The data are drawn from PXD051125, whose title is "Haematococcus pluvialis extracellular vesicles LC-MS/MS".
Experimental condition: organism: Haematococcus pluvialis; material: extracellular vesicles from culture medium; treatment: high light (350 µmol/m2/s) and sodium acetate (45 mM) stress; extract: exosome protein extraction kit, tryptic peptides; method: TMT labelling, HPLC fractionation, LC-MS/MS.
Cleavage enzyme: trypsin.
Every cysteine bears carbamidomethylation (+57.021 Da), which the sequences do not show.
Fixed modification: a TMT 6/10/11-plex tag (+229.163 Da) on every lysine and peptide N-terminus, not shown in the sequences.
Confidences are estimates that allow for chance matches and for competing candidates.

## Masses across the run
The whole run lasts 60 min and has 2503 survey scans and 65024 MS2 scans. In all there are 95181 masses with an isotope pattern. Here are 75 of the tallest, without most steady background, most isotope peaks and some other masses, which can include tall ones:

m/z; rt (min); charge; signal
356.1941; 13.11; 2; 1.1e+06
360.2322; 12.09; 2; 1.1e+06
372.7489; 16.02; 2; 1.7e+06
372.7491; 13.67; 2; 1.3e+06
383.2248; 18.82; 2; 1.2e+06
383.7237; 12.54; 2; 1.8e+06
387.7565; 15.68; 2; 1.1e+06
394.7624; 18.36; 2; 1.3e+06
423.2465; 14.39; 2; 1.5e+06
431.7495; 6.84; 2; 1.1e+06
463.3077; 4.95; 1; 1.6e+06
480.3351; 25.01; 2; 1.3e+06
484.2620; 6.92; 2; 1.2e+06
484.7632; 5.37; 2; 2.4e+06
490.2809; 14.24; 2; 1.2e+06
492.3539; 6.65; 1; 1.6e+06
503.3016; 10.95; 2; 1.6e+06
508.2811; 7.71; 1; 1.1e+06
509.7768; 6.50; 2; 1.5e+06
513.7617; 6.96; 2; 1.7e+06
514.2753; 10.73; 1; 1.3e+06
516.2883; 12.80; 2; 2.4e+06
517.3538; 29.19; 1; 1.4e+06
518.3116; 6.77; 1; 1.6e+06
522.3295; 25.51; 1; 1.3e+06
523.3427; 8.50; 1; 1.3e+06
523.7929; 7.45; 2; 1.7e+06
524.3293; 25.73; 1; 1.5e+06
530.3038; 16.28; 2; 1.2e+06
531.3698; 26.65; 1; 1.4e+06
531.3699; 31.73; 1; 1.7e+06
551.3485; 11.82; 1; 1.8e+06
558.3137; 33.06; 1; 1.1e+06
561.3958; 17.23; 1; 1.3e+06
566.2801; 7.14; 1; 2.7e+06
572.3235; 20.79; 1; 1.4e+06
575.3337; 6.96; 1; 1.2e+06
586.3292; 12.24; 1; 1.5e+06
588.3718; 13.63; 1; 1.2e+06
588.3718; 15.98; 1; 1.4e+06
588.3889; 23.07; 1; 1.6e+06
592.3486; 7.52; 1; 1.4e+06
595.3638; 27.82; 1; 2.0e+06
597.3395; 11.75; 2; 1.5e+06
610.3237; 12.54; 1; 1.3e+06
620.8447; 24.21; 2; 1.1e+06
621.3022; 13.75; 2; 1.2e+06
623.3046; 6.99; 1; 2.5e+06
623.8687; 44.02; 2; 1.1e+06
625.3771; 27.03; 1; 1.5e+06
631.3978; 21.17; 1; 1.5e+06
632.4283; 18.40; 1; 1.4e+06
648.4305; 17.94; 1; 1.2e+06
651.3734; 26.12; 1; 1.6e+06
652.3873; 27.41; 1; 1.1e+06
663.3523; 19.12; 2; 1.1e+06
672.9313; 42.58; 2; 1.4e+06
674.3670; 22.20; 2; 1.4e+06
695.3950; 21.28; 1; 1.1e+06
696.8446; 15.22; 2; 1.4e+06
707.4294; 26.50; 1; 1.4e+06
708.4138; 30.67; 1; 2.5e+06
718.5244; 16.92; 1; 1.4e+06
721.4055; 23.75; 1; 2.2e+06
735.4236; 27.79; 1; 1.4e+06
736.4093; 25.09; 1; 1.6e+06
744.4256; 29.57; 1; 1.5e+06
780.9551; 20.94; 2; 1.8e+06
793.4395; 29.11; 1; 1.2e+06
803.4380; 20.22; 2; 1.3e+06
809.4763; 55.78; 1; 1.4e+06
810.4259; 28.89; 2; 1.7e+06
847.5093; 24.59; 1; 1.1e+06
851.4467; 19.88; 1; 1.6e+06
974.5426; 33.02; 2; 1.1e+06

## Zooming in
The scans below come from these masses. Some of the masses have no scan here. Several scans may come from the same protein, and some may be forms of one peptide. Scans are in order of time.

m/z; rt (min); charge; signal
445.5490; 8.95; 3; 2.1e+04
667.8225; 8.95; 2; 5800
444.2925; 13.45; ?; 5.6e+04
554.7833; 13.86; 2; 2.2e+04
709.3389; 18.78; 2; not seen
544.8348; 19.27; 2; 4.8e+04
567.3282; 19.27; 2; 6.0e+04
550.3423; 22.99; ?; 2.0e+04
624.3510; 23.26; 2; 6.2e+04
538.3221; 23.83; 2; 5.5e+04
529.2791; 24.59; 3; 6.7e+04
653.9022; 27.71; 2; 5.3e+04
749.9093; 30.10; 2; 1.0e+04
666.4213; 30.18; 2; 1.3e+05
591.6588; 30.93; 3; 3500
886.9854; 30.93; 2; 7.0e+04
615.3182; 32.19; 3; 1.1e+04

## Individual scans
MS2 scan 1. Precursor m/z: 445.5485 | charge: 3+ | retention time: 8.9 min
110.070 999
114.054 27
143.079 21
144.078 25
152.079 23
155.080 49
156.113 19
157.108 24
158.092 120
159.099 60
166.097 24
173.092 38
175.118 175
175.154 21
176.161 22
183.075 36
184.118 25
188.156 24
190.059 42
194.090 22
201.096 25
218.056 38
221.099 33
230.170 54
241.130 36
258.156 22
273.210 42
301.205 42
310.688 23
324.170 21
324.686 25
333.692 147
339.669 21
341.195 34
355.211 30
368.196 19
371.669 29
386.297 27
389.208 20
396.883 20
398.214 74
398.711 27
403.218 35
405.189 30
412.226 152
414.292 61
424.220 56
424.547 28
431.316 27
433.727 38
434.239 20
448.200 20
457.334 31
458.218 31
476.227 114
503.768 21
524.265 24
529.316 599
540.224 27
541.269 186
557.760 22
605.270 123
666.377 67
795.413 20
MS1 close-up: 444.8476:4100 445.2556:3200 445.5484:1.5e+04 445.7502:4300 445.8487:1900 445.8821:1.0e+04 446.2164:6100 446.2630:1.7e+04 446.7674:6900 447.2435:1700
Leading candidate: ALDHEAM(ox)M(ox)R
Estimated confidence: 0.95
Fragment matches:
  175.12 y1
  540.22 y4
  301.21 b1
  414.29 b2
  529.32 b3
  666.38 b4
  333.69 b4^2
  795.41 b5
  398.21 b5^2
  433.73 b6^2
  157.11 y1-H2O
  158.09 y1-NH3
  258.16 y2-CH4SO
  405.19 y3-CH4SO
  476.23 y4-CH4SO
  605.27 y5-CH4SO
  324.69 b4-H2O^2
  389.21 b5-H2O^2
  273.21 a1
  386.30 a2
  424.22 precursor-CH4SO^3
  110.07 Imm-H
  230.17 cleaved tag

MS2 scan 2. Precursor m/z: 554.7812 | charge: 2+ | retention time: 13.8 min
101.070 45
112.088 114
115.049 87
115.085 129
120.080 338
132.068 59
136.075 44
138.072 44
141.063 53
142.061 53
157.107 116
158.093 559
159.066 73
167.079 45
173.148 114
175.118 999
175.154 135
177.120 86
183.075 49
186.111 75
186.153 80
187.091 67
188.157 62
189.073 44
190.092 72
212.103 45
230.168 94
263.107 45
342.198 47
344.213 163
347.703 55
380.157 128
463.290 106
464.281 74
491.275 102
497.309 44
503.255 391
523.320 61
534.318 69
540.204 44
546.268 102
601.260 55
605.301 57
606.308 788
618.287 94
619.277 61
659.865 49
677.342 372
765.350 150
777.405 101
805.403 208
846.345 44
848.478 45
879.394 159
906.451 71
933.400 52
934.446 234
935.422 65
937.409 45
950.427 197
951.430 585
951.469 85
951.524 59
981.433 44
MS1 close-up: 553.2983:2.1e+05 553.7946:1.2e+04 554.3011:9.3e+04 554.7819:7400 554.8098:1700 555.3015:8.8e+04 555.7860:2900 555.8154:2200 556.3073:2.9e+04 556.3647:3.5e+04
Leading candidate: NFDAQER
Estimated confidence: 0.98
Fragment matches:
  175.12 y1
  503.26 y4
  618.29 y5
  765.35 y6
  344.21 b1
  491.28 b2
  606.31 b3
  677.34 b4
  805.40 b5
  934.45 b6
  157.11 y1-H2O
  158.09 y1-NH3
  601.26 y5-NH3
  463.29 a2
  777.41 a5
  906.45 a6
  546.27 precursor-NH3^2
  101.07 Imm-Q
  112.09 Imm-R-NH3
  120.08 Imm-F
  230.17 cleaved tag

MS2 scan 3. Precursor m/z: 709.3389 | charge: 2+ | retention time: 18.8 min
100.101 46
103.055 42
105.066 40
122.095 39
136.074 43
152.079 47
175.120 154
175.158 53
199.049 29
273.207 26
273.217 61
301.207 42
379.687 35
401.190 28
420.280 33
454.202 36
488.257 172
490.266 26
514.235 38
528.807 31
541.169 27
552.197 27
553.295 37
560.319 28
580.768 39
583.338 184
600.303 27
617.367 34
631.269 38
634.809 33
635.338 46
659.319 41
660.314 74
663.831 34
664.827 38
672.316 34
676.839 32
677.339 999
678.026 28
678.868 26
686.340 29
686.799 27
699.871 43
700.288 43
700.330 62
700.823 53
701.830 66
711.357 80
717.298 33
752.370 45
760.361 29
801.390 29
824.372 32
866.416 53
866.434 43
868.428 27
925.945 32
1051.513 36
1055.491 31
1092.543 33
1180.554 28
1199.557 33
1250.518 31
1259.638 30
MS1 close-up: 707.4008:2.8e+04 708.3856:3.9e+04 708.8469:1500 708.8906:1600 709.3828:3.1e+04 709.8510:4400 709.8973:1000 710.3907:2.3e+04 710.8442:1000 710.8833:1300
Leading candidate: AFYM(ox)GDGQQR
Estimated confidence: 0.90
Fragment matches:
  175.12 y1
  488.26 y4
  660.31 y6
  301.21 b1
  273.22 a1
  420.28 a2
  583.34 a3
  677.34 precursor-CH4SO^2
  700.33 precursor-H2O^2
  700.82 precursor-NH3^2
  136.07 Imm-Y

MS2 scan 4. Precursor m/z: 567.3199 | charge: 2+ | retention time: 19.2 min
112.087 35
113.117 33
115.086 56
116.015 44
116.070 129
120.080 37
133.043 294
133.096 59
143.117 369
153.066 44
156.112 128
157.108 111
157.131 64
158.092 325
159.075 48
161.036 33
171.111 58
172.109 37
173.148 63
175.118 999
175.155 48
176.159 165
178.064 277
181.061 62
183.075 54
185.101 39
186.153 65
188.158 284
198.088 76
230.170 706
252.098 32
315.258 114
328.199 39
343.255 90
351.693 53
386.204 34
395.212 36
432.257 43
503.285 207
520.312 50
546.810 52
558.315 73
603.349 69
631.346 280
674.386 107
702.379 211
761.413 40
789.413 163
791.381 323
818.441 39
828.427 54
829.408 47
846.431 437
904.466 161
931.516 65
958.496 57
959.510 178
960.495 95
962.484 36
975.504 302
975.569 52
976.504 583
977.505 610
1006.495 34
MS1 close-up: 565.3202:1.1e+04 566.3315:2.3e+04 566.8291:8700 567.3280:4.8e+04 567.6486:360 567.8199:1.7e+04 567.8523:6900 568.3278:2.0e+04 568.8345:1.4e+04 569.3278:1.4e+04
Leading candidate: LCQASGIR
Estimated confidence: 0.90
Fragment matches:
  175.12 y1
  432.26 y4
  791.38 y7
  343.26 b1
  503.29 b2
  631.35 b3
  702.38 b4
  789.41 b5
  846.43 b6
  959.51 b7
  157.11 y1-H2O
  158.09 y1-NH3
  328.20 y3-NH3
  828.43 b6-H2O
  829.41 b6-NH3
  315.26 a1
  603.35 a3
  674.39 a4
  761.41 a5
  818.44 a6
  931.52 a7
  558.32 precursor-H2O^2
  112.09 Imm-R-NH3
  133.04 Imm-C(cam)
  230.17 cleaved tag

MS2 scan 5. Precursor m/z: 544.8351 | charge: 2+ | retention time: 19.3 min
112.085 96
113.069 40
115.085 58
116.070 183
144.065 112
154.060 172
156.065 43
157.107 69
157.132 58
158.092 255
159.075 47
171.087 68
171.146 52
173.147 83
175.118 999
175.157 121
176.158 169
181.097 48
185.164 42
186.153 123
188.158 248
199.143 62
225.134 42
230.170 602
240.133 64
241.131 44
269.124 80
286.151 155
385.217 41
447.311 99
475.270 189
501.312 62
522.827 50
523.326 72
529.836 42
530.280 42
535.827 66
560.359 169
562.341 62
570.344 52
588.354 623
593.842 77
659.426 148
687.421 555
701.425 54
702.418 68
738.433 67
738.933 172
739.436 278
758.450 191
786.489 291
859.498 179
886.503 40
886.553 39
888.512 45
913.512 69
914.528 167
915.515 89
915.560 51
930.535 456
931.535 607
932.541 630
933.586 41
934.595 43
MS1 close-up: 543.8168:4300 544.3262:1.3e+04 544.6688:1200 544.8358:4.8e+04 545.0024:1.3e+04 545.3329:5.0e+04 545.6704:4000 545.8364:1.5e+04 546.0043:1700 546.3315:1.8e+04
Leading candidate: TGSLVVQR
Estimated confidence: 0.95
Fragment matches:
  175.12 y1
  501.31 y4
  701.43 y6
  758.45 y7
  475.27 b3
  588.35 b4
  687.42 b5
  786.49 b6
  157.11 y1-H2O
  158.09 y1-NH3
  286.15 y2-NH3
  385.22 y3-NH3
  570.34 b4-H2O
  560.36 a4
  659.43 a5
  535.83 precursor-H2O^2
  112.09 Imm-R-NH3
  230.17 cleaved tag

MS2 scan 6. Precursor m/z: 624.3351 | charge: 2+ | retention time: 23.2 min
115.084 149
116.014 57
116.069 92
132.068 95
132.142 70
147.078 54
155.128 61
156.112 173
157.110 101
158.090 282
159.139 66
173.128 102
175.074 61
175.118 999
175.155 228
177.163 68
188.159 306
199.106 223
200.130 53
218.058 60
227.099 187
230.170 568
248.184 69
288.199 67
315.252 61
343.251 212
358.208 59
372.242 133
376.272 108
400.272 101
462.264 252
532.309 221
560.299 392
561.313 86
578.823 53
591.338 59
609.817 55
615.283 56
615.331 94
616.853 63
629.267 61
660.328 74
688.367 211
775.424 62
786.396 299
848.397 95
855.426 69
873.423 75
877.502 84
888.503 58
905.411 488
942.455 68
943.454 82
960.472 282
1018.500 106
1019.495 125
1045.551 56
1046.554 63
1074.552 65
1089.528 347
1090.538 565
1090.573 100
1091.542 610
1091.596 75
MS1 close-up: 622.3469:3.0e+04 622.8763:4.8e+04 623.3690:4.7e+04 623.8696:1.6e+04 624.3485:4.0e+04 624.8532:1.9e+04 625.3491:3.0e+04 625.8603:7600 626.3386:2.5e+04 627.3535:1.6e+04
Leading candidate: LGCPESSLR
Estimated confidence: 0.99
Fragment matches:
  175.12 y1
  288.20 y2
  462.26 y4
  688.37 y6
  848.40 y7
  905.41 y8
  343.25 b1
  400.27 b2
  560.30 b3
  786.40 b5
  873.42 b6
  960.47 b7
  158.09 y1-NH3
  358.21 y3-NH3
  855.43 b6-H2O
  942.46 b7-H2O
  315.25 a1
  532.31 a3
  615.33 precursor-H2O^2
  199.11 int PE-CO
  218.06 int GC
  227.10 int PE
  230.17 cleaved tag

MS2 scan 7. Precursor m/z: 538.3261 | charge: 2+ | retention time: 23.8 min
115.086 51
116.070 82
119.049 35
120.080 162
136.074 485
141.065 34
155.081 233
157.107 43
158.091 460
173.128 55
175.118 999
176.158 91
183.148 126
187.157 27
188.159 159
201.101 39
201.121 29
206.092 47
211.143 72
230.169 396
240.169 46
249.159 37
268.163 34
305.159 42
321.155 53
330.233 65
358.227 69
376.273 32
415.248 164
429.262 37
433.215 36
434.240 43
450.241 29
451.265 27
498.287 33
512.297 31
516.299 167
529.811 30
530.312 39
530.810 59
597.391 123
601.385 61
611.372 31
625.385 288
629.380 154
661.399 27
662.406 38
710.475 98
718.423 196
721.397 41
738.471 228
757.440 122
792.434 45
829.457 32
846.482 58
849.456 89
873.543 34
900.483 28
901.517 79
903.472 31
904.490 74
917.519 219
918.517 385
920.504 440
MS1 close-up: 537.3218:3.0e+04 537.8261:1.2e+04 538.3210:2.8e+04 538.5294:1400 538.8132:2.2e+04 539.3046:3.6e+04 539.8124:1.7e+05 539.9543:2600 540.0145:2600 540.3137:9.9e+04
Leading candidate: QGPILYR
Estimated confidence: 0.98
Fragment matches:
  175.12 y1
  451.27 y3
  661.40 y5
  718.42 y6
  358.23 b1
  415.25 b2
  512.30 b3
  625.39 b4
  738.47 b5
  157.11 y1-H2O
  158.09 y1-NH3
  321.16 y2-NH3
  434.24 y3-NH3
  330.23 a1
  597.39 a4
  710.48 a5
  529.81 precursor-NH3^2
  155.08 int GP
  183.15 int PI-CO
  211.14 int PI
  268.16 int GPI
  136.07 Imm-Y
  230.17 cleaved tag
  530.31 precursor-NH3^2 isotope

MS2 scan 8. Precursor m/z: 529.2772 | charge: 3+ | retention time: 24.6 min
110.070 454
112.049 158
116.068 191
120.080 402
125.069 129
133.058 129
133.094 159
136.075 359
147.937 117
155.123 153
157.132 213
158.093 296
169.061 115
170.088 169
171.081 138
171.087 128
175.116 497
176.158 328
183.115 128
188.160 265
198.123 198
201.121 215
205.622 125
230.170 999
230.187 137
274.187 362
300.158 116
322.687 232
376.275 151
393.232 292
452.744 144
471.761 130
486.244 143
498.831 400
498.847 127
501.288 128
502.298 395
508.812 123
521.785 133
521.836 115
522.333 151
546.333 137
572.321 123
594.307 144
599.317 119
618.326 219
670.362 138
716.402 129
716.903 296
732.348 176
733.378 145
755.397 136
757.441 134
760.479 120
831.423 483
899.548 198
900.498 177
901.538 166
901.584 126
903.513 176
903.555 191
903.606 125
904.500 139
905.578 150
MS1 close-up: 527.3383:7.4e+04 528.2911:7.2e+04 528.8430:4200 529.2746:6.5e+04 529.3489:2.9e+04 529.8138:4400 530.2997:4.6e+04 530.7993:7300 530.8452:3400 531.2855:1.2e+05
Leading candidate: YHPQVDIDDVR
Estimated confidence: 0.45
Fragment matches:
  175.12 y1
  274.19 y2
  732.35 y6
  831.42 y7
  393.23 b1
  755.40 b4
  599.32 b8^2
  158.09 y1-NH3
  300.16 y5-H2O^2
  502.30 a2
  110.07 Imm-H
  136.08 Imm-Y
  230.17 cleaved tag

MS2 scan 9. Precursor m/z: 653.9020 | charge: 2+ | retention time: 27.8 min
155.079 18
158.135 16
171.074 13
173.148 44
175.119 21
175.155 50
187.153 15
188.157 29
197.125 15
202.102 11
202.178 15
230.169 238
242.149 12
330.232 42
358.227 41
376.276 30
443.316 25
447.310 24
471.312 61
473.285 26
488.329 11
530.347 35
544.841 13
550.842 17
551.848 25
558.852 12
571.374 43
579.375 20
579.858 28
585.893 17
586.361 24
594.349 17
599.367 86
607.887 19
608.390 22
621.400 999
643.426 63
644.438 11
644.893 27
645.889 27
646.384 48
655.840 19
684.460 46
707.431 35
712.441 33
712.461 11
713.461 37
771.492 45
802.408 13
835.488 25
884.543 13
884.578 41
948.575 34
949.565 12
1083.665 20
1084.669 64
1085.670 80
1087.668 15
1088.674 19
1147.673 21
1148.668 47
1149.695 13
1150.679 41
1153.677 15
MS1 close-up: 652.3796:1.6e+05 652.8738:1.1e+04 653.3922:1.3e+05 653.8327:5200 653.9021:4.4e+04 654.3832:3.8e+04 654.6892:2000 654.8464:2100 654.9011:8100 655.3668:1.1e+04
Leading candidate: QLQLM(ox)AK via the M+1 peak
Estimated confidence: 0.99
Fragment matches:
  376.28 y1
  447.31 y2
  594.35 y3
  707.43 y4
  835.49 y5
  948.58 y6
  358.23 b1
  471.31 b2
  599.37 b3
  712.46 b4
  530.35 y3-CH4SO
  771.49 y5-CH4SO
  884.58 y6-CH4SO
  330.23 a1
  443.32 a2
  571.37 a3
  684.46 a4
  621.40 precursor-CH4SO^2
  644.89 precursor-NH3^2
  230.17 cleaved tag
  713.46 b4 isotope

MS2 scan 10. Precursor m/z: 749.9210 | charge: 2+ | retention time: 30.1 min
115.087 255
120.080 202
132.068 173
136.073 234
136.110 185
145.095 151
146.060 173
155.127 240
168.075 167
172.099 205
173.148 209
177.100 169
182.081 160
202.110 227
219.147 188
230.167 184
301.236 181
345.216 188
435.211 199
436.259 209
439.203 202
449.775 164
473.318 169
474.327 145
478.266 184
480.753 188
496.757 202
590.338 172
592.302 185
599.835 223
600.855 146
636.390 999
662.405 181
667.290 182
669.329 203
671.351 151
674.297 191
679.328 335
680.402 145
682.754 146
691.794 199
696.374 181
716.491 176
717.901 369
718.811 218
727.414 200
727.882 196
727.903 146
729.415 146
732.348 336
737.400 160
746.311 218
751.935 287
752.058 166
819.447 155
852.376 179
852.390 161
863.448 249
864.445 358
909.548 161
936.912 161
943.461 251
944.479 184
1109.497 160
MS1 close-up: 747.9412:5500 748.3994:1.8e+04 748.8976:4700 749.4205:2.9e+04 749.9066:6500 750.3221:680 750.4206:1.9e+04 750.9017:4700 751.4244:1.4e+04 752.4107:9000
Leading candidate: GMSSSALPYK
Estimated confidence: 0.90
Fragment matches:
  636.39 y3
  592.30 b4
  679.33 b5
  863.45 b7
  732.35 b6-H2O
  136.07 Imm-Y

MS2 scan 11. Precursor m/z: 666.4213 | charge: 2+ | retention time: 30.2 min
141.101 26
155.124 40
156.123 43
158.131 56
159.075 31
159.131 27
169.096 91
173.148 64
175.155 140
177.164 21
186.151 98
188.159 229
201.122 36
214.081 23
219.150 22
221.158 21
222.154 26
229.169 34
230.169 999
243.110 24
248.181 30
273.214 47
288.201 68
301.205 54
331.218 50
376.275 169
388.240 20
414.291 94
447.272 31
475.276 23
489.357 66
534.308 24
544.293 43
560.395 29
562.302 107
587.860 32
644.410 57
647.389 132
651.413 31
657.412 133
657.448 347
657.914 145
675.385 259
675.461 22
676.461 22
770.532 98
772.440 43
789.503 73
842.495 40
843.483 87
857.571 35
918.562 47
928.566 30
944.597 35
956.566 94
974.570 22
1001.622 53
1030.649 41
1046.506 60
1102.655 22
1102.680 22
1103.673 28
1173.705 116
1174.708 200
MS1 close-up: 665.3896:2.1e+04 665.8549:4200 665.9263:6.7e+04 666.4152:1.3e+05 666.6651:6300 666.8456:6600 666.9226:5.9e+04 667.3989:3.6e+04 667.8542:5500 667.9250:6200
Leading candidate: TGSSLPAIK
Estimated confidence: 0.99
Fragment matches:
  376.28 y1
  489.36 y2
  560.40 y3
  657.45 y4
  770.53 y5
  857.57 y6
  944.60 y7
  1001.62 y8
  331.22 b1
  388.24 b2
  475.28 b3
  562.30 b4
  675.39 b5
  772.44 b6
  843.48 b7
  956.57 b8
  544.29 b4-H2O
  447.27 a3
  534.31 a4
  647.39 a5
  928.57 a8
  657.41 precursor-H2O^2
  657.91 precursor-NH3^2
  230.17 cleaved tag
Likely co-fragmented peptide: ALQNSVLK [z=2] - b2 414.29, y4 675.46, y5 789.50, b6 842.50, y7 1030.65

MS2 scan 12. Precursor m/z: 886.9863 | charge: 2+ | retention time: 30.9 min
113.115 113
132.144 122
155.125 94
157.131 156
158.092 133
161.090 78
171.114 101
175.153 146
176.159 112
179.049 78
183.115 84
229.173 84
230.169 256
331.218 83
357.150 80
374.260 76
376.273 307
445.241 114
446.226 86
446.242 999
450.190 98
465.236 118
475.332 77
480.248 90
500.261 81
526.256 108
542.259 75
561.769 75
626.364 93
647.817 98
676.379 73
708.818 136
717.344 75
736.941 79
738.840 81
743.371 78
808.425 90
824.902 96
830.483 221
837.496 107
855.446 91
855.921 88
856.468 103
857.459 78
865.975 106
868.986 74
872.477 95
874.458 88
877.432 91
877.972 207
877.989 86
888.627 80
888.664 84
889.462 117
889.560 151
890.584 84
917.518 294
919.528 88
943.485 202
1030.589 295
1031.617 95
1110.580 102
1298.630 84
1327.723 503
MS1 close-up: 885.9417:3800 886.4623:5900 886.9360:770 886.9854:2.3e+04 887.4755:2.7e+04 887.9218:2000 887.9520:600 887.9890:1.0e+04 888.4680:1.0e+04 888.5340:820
Leading candidate: TDPAELSPEEVK
Estimated confidence: 0.99
Fragment matches:
  376.27 y1
  830.48 y5
  917.52 y6
  1030.59 y7
  1327.72 y10
  331.22 b1
  446.24 b2
  743.37 b5
  856.47 b6
  943.49 b7
  1298.63 b10
  877.99 precursor-H2O^2
  230.17 cleaved tag

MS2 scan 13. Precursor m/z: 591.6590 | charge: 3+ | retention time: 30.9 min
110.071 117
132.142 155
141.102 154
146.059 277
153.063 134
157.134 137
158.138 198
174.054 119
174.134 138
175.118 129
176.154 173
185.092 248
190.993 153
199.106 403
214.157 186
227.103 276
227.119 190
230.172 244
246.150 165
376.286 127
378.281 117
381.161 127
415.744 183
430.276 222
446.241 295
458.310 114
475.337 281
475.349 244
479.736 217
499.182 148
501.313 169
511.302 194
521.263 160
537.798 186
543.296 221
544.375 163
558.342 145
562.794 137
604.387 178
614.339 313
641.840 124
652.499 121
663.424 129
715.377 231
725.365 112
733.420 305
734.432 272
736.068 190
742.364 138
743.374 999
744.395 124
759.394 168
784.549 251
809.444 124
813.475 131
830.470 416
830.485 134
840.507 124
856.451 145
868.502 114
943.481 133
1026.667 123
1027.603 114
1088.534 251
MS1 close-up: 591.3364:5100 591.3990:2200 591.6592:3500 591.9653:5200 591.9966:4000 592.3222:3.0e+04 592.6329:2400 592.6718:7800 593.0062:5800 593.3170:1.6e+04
The same neutral mass as scan 12, in a different charge state and at about the same time. Shared peaks include scan 12's b2, b5, b6, b7 and y5.
Leading candidate: TDPAELSPEEVK
Estimated confidence: 0.99
Fragment matches:
  475.35 y2
  604.39 y3
  733.42 y4
  830.49 y5
  415.74 y5^2
  446.24 b2
  543.30 b3
  614.34 b4
  743.37 b5
  856.45 b6
  943.48 b7
  458.31 y2-NH3
  725.37 b5-H2O
  715.38 a5

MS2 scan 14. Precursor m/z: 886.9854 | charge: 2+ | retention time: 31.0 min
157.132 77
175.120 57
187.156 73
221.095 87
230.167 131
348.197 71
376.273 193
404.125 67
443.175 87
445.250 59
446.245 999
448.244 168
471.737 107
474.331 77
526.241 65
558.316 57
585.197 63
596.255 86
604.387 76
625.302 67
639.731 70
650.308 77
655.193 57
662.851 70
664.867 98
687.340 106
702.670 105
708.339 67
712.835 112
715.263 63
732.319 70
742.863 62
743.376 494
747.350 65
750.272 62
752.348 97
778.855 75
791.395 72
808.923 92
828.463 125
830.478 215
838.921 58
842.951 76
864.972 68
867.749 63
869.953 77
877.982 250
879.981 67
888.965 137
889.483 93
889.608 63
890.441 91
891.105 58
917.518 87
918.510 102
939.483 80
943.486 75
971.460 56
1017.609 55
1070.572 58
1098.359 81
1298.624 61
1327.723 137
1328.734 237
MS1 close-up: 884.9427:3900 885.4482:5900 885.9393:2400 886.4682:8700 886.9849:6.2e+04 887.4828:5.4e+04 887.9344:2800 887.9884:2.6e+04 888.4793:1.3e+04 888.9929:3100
Same neutral mass as scan 13, in a different charge state and at about the same time. The peaks in common include scan 13's b2, b5, b7, y3 and y5.
Leading candidate: TDPAELSPEEVK
Estimated confidence: 0.99
Fragment matches:
  376.27 y1
  604.39 y3
  830.48 y5
  917.52 y6
  1327.72 y10
  446.25 b2
  743.38 b5
  943.49 b7
  1298.62 b10
  877.98 precursor-H2O^2
  443.18 int SPEE
  230.17 cleaved tag

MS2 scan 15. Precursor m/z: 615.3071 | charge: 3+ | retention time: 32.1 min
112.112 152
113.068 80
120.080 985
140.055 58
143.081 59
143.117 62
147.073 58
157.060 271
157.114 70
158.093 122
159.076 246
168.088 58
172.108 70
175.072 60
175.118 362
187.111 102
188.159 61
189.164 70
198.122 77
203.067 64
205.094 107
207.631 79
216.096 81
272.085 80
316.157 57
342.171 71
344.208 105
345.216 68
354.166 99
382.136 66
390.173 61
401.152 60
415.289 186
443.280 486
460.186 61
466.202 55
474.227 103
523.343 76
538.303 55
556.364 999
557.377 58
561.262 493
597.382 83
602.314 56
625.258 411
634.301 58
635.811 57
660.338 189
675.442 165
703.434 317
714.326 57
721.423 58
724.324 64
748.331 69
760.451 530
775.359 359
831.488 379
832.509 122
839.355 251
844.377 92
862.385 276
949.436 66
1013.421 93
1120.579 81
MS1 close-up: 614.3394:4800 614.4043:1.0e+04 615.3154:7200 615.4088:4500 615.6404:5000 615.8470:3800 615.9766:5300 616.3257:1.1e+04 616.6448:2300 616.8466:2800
Leading candidate: NVIFGASSDVSDTM(ox)R
Estimated confidence: 0.99
Fragment matches:
  175.12 y1
  625.26 y5
  724.32 y6
  839.36 y7
  1013.42 y9
  344.21 b1
  443.28 b2
  556.36 b3
  703.43 b4
  760.45 b5
  831.49 b6
  1120.58 b9
  158.09 y1-NH3
  474.23 y4-CH4SO
  561.26 y5-CH4SO
  775.36 y7-CH4SO
  862.39 y8-CH4SO
  415.29 a2
  157.06 int SS-H2O
  159.08 int AS
  175.07 int SS
  203.07 int SD
  216.10 int GAS
  120.08 Imm-F

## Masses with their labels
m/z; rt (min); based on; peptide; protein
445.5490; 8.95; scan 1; ALDHEAM(ox)M(ox)R; LCIB_C_CA domain-containing protein (A0A699ZCW7)
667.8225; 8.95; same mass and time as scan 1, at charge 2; ALDHEAM(ox)M(ox)R; LCIB_C_CA domain-containing protein (A0A699ZCW7)
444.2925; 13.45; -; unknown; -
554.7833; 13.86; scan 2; NFDAQER; Diacylglycerol kinase (A0A699ZH75)
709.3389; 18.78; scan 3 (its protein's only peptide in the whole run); AFYM(ox)GDGQQR; Tiny macrocysts protein C (A0A699YBC7) (rests on one peptide)
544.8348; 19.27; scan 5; TGSLVVQR; NAD(P)-bd_dom domain-containing protein (A0A699YQC8)
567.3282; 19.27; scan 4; LCQASGIR; Diacylglycerol kinase (A0A699ZH75)
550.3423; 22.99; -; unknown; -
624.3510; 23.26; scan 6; LGCPESSLR; NAD(P)-bd_dom domain-containing protein (A0A699YQC8)
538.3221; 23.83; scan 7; QGPILYR; Dolichyl-diphosphooligosaccharide--protein glycosyltransferase 48 kDa subunit (A0A699ZH78)
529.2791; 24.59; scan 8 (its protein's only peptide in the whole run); YHPQVDIDDVR (only a guess); Glutamate dehydrogenase (A0A2K9RG56), if the peptide is right (rests on one peptide)
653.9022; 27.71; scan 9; QLQLM(ox)AK via the M+1 peak; LCIB_C_CA domain-containing protein (A0A699ZCW7)
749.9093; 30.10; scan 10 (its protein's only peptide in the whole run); GMSSSALPYK; Ribosomal_S13_N domain-containing protein (A0A6A0AF72) (rests on one peptide)
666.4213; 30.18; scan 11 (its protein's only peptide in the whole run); TGSSLPAIK; Histone H1/5 (A0A699ZBT5) (rests on one peptide)
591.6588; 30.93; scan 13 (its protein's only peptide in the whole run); TDPAELSPEEVK; Formate tetrahyrofolate ligase (A0A6A0AJ29) (rests on one peptide)
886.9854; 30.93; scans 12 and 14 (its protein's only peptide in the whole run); TDPAELSPEEVK; Formate tetrahyrofolate ligase (A0A6A0AJ29) (rests on one peptide)
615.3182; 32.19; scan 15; NVIFGASSDVSDTM(ox)R; Dolichyl-diphosphooligosaccharide--protein glycosyltransferase 48 kDa subunit (A0A699ZH78)

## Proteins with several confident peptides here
- Scans 1 and 9: 2 peptides of LCIB_C_CA domain-containing protein (HaLaN_17001, A0A699ZCW7, Haematococcus lacustris). These scans cover residues 90-98 and 422-428 of its 501 residues.
- Scans 2 and 4: 2 peptides of Diacylglycerol kinase (HaLaN_15648, A0A699ZH75, Haematococcus lacustris). These scans cover residues 101-107 and 343-350 of its 482 residues.
- Scans 5 and 6: 2 peptides of NAD(P)-bd_dom domain-containing protein (HaLaN_06942, A0A699YQC8, Haematococcus lacustris). These scans cover residues 12-19 and 45-53 of its 129 residues.
- Scans 7 and 15: 2 peptides of Dolichyl-diphosphooligosaccharide--protein glycosyltransferase 48 kDa subunit (HaLaN_18904, A0A699ZH78, Haematococcus lacustris). These scans cover residues 107-121 and 171-177 of its 261 residues.